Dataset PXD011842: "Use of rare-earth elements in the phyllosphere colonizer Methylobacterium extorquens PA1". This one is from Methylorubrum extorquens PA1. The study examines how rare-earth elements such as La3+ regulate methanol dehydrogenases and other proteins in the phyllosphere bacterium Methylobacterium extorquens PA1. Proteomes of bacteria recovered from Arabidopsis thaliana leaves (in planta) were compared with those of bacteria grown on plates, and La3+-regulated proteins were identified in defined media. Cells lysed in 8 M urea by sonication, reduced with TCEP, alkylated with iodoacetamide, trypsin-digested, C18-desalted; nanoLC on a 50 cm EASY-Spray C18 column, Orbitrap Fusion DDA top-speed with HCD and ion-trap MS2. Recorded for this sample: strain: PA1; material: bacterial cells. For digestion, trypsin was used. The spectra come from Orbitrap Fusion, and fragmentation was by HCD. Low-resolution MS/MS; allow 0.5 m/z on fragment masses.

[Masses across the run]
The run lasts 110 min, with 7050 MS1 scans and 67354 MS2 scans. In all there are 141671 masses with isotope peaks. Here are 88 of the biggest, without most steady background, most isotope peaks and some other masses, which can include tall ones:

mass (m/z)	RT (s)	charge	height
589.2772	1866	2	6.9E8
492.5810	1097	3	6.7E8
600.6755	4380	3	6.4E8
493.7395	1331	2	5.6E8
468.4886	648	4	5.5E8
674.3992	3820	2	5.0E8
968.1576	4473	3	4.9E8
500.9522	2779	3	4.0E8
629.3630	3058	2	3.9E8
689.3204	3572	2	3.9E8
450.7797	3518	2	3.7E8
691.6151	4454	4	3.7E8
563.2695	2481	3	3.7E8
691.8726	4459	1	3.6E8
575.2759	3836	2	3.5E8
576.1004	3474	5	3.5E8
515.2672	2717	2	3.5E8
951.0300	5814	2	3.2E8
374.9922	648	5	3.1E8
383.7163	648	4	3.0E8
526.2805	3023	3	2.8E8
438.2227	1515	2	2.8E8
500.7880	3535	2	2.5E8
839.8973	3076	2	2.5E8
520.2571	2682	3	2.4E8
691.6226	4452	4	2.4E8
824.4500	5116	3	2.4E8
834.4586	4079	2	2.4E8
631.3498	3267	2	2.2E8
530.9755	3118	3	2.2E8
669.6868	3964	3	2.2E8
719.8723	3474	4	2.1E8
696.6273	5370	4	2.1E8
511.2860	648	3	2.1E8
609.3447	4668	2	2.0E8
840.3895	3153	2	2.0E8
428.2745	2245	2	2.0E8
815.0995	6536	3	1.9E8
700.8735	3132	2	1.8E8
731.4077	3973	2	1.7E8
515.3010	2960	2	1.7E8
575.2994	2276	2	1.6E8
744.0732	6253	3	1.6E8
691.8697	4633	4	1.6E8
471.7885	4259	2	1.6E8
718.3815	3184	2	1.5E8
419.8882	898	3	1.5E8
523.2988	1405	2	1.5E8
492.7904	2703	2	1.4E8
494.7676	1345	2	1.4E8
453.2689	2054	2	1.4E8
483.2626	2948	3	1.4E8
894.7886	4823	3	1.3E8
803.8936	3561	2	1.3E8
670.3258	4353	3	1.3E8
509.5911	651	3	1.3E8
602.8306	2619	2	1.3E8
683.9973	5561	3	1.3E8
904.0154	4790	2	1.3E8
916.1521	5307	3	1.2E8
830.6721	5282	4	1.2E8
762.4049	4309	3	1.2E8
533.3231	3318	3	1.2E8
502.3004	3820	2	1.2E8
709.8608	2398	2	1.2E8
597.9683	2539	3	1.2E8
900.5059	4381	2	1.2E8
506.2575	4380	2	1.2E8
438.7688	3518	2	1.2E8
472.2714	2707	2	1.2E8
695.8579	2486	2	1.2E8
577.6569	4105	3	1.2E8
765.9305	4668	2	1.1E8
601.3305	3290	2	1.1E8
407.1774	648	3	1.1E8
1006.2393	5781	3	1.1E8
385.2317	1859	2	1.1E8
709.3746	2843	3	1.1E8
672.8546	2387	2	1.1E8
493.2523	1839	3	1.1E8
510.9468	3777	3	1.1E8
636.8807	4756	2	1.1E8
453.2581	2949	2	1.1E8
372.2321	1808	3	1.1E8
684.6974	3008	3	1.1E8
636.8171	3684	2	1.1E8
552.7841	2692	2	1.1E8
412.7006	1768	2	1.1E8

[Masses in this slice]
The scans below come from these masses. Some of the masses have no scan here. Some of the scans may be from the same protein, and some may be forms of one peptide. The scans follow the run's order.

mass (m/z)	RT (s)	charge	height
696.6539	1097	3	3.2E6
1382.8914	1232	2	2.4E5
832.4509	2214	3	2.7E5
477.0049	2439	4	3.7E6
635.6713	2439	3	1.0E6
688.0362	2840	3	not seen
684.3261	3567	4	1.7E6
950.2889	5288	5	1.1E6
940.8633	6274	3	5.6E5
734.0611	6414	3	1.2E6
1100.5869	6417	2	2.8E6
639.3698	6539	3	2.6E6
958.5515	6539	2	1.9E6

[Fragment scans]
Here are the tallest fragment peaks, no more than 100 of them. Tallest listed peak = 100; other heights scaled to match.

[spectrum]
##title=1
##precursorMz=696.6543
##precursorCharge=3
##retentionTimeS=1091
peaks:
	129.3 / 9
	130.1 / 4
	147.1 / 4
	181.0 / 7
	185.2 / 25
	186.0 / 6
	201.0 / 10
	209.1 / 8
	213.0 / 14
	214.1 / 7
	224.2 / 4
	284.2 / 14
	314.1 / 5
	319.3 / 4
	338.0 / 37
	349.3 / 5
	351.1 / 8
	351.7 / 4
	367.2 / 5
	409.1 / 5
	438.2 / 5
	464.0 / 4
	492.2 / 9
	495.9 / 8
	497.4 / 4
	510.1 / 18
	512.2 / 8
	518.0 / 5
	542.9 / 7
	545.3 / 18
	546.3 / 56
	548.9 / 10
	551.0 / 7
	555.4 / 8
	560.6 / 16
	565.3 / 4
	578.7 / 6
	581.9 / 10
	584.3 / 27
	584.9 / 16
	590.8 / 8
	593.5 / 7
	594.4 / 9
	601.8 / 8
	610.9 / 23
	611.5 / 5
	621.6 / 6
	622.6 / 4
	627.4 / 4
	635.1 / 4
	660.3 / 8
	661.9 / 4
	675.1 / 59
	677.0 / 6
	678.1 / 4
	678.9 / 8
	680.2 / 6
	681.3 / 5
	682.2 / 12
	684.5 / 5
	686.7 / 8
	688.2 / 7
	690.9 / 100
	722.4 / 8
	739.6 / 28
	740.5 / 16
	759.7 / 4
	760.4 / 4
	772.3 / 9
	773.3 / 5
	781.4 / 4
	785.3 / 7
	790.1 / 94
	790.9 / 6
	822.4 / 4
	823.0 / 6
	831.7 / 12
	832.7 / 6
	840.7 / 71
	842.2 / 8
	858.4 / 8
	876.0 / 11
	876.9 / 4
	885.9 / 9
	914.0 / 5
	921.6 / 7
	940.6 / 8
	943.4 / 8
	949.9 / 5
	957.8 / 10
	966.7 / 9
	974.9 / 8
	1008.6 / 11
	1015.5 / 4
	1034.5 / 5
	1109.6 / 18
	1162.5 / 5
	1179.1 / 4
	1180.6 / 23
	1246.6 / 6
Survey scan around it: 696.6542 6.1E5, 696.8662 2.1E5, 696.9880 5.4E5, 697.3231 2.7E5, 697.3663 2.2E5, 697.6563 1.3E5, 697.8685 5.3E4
Top hit: (pyro)-QPEATTEKESSSERPEGSR
Match confidence: 0.99
Fragment matches:
690.9 → precursor-H2O 3+
790.1 → y14 2+
840.7 → y15 2+
675.1 → y12 2+
546.3 → y10 2+
338.0 → b3
739.6 → y13 2+
584.3 → y16 3+
610.9 → y11 2+
545.3 → y5
510.1 → b5
560.6 → y15 3+
876.0 → y16 2+
957.8 → b18 2+
492.2 → b5-H2O
772.3 → b14 2+
351.1 → y6 2+
940.6 → y17 2+
209.1 → b2
181.0 → a2
542.9 → b10 2+
914.0 → b17 2+
409.1 → b4

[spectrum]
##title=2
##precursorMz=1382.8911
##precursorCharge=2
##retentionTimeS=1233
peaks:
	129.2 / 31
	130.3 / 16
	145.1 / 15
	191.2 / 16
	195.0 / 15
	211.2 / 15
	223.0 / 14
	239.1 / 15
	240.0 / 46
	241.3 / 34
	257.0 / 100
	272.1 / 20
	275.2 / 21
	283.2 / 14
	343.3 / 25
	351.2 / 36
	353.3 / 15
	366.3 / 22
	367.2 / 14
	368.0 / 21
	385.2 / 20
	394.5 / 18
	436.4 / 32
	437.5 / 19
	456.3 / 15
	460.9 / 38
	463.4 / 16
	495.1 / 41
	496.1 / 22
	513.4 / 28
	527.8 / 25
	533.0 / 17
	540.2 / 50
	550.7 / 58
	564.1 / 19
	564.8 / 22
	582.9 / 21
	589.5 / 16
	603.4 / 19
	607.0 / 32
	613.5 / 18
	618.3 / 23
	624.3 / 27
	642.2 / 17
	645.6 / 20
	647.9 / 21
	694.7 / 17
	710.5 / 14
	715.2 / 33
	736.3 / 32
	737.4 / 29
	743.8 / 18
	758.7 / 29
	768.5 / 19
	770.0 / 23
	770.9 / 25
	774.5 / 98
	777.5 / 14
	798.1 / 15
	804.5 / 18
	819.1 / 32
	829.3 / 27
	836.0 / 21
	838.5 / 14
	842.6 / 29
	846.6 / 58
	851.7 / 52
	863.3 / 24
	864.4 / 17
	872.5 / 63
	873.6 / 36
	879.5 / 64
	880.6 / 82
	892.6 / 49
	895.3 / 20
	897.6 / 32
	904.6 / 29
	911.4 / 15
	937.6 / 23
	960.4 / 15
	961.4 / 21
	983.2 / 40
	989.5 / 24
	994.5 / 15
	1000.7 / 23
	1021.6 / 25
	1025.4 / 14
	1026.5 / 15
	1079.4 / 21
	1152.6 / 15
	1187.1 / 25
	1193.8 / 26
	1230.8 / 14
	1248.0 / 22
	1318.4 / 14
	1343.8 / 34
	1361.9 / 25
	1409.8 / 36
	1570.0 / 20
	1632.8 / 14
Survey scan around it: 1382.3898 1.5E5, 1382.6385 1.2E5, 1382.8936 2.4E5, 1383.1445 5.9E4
Top hit: none found

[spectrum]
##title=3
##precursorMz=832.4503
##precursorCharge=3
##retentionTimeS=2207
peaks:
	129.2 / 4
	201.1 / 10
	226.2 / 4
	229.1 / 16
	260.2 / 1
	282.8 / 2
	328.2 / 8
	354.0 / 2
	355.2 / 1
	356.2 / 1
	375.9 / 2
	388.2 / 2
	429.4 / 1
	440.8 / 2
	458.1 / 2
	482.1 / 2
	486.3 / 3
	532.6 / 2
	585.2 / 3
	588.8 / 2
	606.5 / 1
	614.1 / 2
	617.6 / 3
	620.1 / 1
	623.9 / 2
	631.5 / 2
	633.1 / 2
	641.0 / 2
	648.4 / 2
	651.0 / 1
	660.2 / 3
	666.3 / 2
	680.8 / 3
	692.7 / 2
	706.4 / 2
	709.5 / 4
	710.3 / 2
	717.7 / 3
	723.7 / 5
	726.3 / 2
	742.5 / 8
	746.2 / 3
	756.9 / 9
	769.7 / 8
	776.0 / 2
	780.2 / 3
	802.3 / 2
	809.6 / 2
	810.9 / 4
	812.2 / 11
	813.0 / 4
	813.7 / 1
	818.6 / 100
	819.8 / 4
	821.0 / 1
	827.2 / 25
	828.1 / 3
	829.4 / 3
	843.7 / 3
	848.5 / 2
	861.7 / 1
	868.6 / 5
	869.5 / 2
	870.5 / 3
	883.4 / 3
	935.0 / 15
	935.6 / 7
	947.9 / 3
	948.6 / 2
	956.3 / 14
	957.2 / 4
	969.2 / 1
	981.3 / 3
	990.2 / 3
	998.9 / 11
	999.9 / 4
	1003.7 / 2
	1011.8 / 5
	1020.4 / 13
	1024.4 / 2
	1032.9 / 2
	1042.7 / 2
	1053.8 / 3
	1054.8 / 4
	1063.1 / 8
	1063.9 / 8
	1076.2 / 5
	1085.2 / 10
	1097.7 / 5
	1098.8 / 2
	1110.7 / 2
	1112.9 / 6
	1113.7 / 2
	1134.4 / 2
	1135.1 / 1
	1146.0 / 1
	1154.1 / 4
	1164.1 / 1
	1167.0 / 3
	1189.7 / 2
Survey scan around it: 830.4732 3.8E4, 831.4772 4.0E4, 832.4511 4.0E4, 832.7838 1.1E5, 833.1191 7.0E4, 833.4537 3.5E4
Top hit: LSGVAGVTAPRLDLERSATGSGGAPR
Match confidence: 0.50
Fragment matches:
818.6 → b16 2+
229.1 → y5 2+
956.3 → y19 2+
1020.4 → b21 2+
201.1 → b2
870.5 → y17 2+

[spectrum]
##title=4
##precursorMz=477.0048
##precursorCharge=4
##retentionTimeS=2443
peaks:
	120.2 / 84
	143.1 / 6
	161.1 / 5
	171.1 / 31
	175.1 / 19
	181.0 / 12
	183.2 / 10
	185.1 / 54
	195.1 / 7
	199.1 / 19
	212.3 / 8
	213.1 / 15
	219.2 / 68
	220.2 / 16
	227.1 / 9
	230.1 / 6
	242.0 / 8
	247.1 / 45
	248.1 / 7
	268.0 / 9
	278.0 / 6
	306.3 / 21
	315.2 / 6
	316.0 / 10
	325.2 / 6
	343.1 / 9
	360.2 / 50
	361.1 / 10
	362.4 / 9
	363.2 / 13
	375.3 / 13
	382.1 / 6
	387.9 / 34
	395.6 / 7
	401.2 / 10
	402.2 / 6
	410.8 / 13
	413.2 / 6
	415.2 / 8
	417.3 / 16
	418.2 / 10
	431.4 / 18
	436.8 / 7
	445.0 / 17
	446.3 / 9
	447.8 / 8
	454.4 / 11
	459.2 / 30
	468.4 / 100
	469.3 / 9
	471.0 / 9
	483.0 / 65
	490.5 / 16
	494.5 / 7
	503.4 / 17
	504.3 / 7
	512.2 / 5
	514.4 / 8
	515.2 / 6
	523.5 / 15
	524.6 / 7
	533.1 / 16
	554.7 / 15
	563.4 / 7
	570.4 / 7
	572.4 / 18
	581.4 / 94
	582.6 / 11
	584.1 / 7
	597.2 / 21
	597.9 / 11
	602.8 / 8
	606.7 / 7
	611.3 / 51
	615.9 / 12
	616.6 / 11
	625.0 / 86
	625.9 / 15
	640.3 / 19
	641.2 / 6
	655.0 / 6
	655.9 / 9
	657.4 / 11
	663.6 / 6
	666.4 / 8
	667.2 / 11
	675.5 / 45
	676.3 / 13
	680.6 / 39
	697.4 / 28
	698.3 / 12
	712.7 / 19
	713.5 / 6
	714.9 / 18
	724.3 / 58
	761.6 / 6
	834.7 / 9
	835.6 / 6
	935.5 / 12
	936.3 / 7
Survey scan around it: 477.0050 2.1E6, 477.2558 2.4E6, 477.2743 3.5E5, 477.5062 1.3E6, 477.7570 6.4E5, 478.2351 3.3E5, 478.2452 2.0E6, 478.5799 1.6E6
Top hit: FVLVPTSPETHGHQSLR
Match confidence: 0.99
Fragment matches:
468.4 → y8 2+
581.4 → y10 2+
625.0 → y11 2+
120.2 → F immonium
219.2 → a2
483.0 → y13 3+
724.3 → y13 2+
360.2 → b3
247.1 → b2
675.5 → y12 2+
387.9 → y10 3+
459.2 → b4
697.4 → y6
175.1 → y1
640.3 → y5
503.4 → y4
375.3 → y3
698.3 → y6 13C
935.5 → y8
657.4 → b6
361.1 → b3 13C
936.3 → y8 13C
504.3 → y4 13C
641.2 → y5 13C

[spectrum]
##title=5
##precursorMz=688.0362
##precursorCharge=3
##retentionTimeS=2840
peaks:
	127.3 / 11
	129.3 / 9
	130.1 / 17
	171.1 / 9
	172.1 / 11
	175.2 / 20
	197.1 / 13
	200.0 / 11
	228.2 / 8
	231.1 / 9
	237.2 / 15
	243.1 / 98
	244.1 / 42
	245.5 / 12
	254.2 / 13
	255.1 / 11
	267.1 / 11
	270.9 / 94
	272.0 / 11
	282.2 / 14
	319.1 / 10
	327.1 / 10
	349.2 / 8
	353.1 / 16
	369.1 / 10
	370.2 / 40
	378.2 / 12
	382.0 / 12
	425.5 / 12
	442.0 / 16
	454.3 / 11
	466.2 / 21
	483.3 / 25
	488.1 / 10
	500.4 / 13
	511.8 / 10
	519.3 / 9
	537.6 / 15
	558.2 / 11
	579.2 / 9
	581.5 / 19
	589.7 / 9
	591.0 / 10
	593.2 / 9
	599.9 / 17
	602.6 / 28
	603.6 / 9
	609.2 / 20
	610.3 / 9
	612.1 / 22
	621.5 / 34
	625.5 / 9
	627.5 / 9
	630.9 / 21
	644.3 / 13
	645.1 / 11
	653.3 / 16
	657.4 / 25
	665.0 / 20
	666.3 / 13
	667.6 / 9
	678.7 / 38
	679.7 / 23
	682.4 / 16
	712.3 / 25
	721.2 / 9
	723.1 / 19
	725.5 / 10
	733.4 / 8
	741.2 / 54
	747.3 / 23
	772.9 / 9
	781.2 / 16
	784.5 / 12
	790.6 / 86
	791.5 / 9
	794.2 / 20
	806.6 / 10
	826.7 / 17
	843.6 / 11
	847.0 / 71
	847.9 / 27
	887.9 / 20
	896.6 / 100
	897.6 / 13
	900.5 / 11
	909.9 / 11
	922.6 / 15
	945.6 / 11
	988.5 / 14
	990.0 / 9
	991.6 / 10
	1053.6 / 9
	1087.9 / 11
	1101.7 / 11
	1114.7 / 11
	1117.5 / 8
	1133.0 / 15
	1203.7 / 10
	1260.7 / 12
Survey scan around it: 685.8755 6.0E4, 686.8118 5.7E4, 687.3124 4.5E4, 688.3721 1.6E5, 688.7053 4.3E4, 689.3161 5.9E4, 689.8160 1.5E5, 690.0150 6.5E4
Top hit: no peptide assigned

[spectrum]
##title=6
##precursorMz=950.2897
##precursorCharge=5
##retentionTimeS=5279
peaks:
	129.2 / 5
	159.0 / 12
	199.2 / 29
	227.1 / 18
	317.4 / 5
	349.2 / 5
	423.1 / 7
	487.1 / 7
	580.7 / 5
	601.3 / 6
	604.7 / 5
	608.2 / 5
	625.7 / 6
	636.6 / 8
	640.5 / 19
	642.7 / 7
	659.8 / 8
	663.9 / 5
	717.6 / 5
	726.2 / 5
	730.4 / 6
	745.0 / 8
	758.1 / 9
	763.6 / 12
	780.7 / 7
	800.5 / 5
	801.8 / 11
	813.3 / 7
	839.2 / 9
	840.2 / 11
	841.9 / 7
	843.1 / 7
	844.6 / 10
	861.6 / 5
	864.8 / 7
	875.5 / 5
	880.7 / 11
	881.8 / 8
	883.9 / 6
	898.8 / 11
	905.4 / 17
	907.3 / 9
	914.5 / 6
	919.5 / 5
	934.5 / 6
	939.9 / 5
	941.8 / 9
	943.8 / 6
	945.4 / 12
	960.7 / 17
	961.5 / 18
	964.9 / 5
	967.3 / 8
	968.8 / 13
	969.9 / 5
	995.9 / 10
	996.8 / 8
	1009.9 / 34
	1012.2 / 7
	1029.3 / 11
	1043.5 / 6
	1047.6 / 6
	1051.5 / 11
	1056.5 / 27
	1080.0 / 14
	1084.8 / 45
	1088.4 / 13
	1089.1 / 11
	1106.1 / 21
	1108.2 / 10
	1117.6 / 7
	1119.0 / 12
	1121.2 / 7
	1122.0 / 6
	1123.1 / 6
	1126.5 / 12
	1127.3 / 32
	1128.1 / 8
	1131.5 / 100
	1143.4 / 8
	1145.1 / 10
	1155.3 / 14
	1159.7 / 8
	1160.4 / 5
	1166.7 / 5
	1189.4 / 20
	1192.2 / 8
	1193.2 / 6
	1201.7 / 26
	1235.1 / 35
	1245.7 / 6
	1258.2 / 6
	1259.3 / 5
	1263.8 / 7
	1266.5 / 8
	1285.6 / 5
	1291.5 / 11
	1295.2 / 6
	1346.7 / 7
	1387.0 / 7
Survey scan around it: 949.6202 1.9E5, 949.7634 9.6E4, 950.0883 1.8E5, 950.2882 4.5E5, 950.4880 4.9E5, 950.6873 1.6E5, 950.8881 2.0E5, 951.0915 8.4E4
Top hit: not identified

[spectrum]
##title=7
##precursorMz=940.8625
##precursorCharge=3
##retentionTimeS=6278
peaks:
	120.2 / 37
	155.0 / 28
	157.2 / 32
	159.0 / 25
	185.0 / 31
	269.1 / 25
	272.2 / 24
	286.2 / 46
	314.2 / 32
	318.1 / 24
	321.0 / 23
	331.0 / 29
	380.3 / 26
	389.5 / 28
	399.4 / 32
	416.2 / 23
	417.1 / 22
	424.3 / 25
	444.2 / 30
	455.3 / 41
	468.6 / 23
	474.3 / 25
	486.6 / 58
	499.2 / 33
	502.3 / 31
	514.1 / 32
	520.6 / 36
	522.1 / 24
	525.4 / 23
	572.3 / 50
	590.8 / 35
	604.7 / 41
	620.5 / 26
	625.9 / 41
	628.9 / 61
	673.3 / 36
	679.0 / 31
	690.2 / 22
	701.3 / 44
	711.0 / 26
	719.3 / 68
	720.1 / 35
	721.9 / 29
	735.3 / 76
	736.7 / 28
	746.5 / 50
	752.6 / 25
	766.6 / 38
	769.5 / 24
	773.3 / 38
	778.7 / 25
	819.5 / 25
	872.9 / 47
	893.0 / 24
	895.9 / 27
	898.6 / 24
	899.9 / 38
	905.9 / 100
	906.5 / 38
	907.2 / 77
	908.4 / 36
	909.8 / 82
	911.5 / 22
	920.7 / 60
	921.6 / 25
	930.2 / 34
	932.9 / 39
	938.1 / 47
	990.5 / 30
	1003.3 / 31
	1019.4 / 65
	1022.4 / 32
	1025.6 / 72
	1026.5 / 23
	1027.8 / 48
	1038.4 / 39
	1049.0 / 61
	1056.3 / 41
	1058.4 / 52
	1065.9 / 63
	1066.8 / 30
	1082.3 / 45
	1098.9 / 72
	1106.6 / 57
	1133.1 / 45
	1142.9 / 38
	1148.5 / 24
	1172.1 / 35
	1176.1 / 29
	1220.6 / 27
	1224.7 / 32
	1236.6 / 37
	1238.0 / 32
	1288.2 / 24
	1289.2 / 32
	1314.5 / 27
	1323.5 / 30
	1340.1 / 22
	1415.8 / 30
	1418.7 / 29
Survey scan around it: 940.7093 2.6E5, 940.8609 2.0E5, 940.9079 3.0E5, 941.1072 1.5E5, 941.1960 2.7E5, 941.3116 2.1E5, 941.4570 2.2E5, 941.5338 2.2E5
Top hit: no confident match

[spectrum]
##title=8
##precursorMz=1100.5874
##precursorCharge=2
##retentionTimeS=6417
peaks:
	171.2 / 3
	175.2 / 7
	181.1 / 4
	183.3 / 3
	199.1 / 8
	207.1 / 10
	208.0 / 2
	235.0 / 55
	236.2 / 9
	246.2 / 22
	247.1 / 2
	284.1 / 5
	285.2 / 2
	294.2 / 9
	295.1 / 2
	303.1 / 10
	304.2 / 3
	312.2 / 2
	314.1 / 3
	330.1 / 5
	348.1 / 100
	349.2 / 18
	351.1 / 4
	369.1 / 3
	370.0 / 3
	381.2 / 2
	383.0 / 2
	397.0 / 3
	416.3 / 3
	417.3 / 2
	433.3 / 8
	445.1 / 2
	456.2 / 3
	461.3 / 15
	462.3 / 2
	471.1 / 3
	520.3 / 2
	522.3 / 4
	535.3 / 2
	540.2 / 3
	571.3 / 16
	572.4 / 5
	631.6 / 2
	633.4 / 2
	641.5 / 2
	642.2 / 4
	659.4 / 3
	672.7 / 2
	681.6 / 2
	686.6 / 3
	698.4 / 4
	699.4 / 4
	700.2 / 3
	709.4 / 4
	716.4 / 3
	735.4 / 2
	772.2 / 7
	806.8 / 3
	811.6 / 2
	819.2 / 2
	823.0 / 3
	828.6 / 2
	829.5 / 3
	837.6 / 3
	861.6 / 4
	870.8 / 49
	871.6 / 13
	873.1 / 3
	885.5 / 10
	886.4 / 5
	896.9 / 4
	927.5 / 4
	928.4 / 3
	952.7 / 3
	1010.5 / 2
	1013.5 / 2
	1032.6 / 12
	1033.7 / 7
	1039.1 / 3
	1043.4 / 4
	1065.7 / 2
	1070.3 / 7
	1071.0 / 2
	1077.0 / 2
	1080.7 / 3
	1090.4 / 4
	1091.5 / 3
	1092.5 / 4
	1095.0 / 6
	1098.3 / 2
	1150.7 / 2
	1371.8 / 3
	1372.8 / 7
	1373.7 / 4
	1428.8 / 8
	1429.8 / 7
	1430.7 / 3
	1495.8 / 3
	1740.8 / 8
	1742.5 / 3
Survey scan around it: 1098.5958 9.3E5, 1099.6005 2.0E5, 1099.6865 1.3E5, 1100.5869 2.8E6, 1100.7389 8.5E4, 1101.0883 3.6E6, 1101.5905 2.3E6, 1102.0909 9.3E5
Top hit: SFLIPTLGPELFGEGAPLDAR
Match confidence: 0.99
Fragment matches:
348.1 → b3
235.0 → b2
870.8 → y17 2+
246.2 → y2
571.3 → y5
461.3 → b4
1032.6 → y10
885.5 → y9
207.1 → a2
1428.8 → y14
433.3 → a4
1429.8 → y14 13C
1033.7 → y10 13C
175.2 → y1
1372.8 → b13
330.1 → b3-H2O
572.4 → y5 13C
886.4 → y9 13C
699.4 → y7
1373.7 → b13 13C
829.5 → b8
1371.8 → y13
659.4 → b6
456.2 → y4-H2O
462.3 → b4 13C
1150.7 → b11-H2O
811.6 → b8-H2O
641.5 → b6-H2O
828.6 → y8

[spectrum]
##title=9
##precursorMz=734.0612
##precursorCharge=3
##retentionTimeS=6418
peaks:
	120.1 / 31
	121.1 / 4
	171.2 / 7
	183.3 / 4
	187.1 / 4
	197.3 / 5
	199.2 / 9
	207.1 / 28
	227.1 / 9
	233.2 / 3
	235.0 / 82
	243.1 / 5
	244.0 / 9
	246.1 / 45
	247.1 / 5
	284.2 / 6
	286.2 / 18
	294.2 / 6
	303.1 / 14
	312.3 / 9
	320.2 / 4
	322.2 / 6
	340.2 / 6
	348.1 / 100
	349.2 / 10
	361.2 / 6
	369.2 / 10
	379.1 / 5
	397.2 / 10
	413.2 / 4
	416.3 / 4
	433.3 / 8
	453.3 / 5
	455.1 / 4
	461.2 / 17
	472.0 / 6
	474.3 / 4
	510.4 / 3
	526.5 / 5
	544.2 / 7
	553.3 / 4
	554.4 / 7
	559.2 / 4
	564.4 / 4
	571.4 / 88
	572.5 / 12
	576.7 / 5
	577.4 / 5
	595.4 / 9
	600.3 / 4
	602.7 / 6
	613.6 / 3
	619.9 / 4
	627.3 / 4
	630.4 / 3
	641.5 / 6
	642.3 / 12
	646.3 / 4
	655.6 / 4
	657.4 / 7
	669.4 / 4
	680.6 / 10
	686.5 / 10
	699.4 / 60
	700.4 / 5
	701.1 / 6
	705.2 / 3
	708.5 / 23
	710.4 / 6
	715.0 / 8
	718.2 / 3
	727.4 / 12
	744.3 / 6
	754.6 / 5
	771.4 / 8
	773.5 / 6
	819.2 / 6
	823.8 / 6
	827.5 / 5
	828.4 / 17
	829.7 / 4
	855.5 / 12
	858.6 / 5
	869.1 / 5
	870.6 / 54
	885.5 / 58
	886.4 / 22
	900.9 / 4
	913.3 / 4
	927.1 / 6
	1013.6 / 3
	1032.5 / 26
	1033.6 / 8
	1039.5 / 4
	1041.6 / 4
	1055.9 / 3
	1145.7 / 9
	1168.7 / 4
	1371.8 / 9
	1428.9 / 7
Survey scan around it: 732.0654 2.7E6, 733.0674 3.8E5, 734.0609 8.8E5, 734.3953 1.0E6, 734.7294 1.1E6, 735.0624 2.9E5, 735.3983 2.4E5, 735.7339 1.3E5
The same neutral mass as scan 8, at another charge and at about the same time. Shared peaks include scan 8's y2, y5, y7, y8, y9, y10, y13 and y17 2+.
Top hit: SFLIPTLGPELFGEGAPLDAR
Match confidence: 0.99
Fragment matches:
348.1 → b3
571.4 → y5
235.0 → b2
699.4 → y7
885.5 → y9
870.6 → y17 2+
246.1 → y2
120.1 → F immonium
207.1 → a2
1032.5 → y10
886.4 → y9 13C
286.2 → y5 2+
461.2 → b4
828.4 → y8
642.3 → y6
572.5 → y5 13C
686.5 → y13 2+
1371.8 → y13
433.3 → a4
715.0 → y14 2+
771.4 → y15 2+
1033.6 → y10 13C
361.2 → y3
927.1 → y18 2+
700.4 → y7 13C
553.3 → y5-H2O
474.3 → y4
1168.7 → b11
320.2 → a3
1013.6 → b20 2+

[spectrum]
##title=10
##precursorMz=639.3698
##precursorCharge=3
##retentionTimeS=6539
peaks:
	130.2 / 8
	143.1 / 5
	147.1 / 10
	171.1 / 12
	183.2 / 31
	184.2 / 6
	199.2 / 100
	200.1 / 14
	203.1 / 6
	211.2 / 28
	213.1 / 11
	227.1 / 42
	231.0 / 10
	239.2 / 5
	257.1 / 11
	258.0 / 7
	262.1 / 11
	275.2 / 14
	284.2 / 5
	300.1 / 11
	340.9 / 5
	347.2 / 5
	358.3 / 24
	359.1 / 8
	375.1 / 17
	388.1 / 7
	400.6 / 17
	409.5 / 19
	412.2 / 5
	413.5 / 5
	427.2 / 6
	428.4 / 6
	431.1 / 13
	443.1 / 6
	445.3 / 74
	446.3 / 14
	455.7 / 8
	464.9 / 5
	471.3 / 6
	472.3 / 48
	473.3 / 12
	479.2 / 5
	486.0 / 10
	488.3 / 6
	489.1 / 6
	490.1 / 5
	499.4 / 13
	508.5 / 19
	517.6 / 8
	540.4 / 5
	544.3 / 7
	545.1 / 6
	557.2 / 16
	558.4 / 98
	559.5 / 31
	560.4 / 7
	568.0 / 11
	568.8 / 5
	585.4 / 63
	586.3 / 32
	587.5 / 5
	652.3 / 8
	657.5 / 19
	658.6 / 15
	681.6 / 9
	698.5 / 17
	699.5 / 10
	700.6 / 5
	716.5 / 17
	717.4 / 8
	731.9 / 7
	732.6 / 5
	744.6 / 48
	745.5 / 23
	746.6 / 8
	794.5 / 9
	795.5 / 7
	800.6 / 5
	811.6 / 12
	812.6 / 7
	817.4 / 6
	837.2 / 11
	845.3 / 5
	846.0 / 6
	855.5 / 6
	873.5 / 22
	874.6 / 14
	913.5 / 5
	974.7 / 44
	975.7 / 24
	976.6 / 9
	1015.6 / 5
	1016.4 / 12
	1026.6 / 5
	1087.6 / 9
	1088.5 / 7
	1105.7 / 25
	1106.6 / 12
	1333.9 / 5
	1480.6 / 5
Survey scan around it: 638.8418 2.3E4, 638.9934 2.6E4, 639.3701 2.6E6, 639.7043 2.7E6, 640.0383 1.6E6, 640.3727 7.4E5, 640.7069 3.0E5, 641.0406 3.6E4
Top hit: ILPIFNIMTESVLGLQK
Match confidence: 0.99
Fragment matches:
199.2 → a2
558.4 → y5
445.3 → y4
744.6 → y7
974.7 → y9
227.1 → b2
559.5 → y5 13C
1105.7 → y10
975.7 → y9 13C
745.5 → y7 13C
873.5 → y8
657.5 → y6
698.5 → b6
874.6 → y8 13C
275.2 → y2
446.3 → y4 13C
1106.6 → y10 13C
811.6 → b7
257.1 → y2-H2O
147.1 → y1
699.5 → b6 13C
1087.6 → y10-H2O
794.5 → b7-NH3
130.2 → y1-NH3
1088.5 → y10-H2O 13C
855.5 → y8-H2O
540.4 → y5-H2O
1026.6 → b9-NH3

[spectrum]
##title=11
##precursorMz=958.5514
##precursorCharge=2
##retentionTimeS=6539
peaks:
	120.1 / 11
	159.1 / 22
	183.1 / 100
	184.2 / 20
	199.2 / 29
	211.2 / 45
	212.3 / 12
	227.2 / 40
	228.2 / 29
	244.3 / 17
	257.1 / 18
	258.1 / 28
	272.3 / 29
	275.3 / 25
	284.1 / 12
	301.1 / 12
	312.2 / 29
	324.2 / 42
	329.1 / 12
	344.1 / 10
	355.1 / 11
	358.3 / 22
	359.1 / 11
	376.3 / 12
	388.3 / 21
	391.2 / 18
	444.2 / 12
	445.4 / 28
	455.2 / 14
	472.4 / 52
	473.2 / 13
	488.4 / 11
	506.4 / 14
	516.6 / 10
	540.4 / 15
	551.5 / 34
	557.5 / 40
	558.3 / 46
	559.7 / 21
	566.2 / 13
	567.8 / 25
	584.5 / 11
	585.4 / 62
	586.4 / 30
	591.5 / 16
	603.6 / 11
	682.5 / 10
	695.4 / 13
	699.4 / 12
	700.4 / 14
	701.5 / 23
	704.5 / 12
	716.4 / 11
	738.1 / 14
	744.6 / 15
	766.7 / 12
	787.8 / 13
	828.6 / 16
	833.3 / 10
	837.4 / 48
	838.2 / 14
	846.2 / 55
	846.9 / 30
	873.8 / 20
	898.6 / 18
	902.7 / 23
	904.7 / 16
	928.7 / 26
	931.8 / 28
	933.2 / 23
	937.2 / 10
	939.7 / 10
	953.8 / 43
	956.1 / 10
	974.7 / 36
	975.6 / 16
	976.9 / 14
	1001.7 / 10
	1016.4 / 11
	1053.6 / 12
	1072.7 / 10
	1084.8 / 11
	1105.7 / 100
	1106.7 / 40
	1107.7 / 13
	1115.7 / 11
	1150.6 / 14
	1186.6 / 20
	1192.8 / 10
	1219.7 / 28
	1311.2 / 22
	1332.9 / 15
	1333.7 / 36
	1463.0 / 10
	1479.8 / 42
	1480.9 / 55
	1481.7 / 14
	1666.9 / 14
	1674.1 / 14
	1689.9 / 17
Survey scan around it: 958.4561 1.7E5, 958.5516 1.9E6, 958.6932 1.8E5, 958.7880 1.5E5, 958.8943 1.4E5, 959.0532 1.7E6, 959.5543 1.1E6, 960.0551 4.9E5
The same neutral mass as scan 10, in a different charge state and at about the same time. The peaks in common include that scan's b2, y2, y4, y5, y7, y8, y9 and y10.
Top hit: ILPIFNIMTESVLGLQK
Match confidence: 0.99
Fragment matches:
1105.7 → y10
558.3 → y5
324.2 → b3
1479.8 → y13
1106.7 → y10 13C
227.2 → b2
974.7 → y9
199.2 → a2
445.4 → y4
275.3 → y2
388.3 → y3
873.8 → y8
257.1 → y2-H2O
1689.9 → y15
975.6 → y9 13C
540.4 → y5-H2O
744.6 → y7
1332.9 → y12
584.5 → b5
120.1 → F immonium

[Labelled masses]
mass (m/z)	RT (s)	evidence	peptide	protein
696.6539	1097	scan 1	(pyro)-QPEATTEKESSSERPEGSR	Putative hydrolase (A0A1P8QPI9)
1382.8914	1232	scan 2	unknown	-
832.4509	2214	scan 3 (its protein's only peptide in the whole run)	LSGVAGVTAPRLDLERSATGSGGAPR (only a guess)	Diguanylate phosphodiesterase (A0A1S1P3I5), if the peptide is right (rests on one peptide)
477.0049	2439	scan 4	FVLVPTSPETHGHQSLR	Putative hydrolase (A0A1P8QPI9)
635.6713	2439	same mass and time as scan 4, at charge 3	FVLVPTSPETHGHQSLR	Putative hydrolase (A0A1P8QPI9)
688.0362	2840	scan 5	unknown	-
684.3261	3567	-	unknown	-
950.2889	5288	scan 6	unknown	-
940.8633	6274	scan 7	unknown	-
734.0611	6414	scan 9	SFLIPTLGPELFGEGAPLDAR	Putative hydrolase (A0A1P8QPI9)
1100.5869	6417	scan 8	SFLIPTLGPELFGEGAPLDAR	Putative hydrolase (A0A1P8QPI9)
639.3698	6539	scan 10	ILPIFNIMTESVLGLQK	Putative hydrolase (A0A1P8QPI9)
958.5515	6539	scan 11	ILPIFNIMTESVLGLQK	Putative hydrolase (A0A1P8QPI9)

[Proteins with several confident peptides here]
- Scans 1, 4, 8, 9, 10 and 11: 4 peptides of Putative hydrolase (TK0001_1400, A0A1P8QPI9, Methylorubrum extorquens). These scans cover residues 97-117, 241-257, 338-354 and 369-387 of its 387 residues.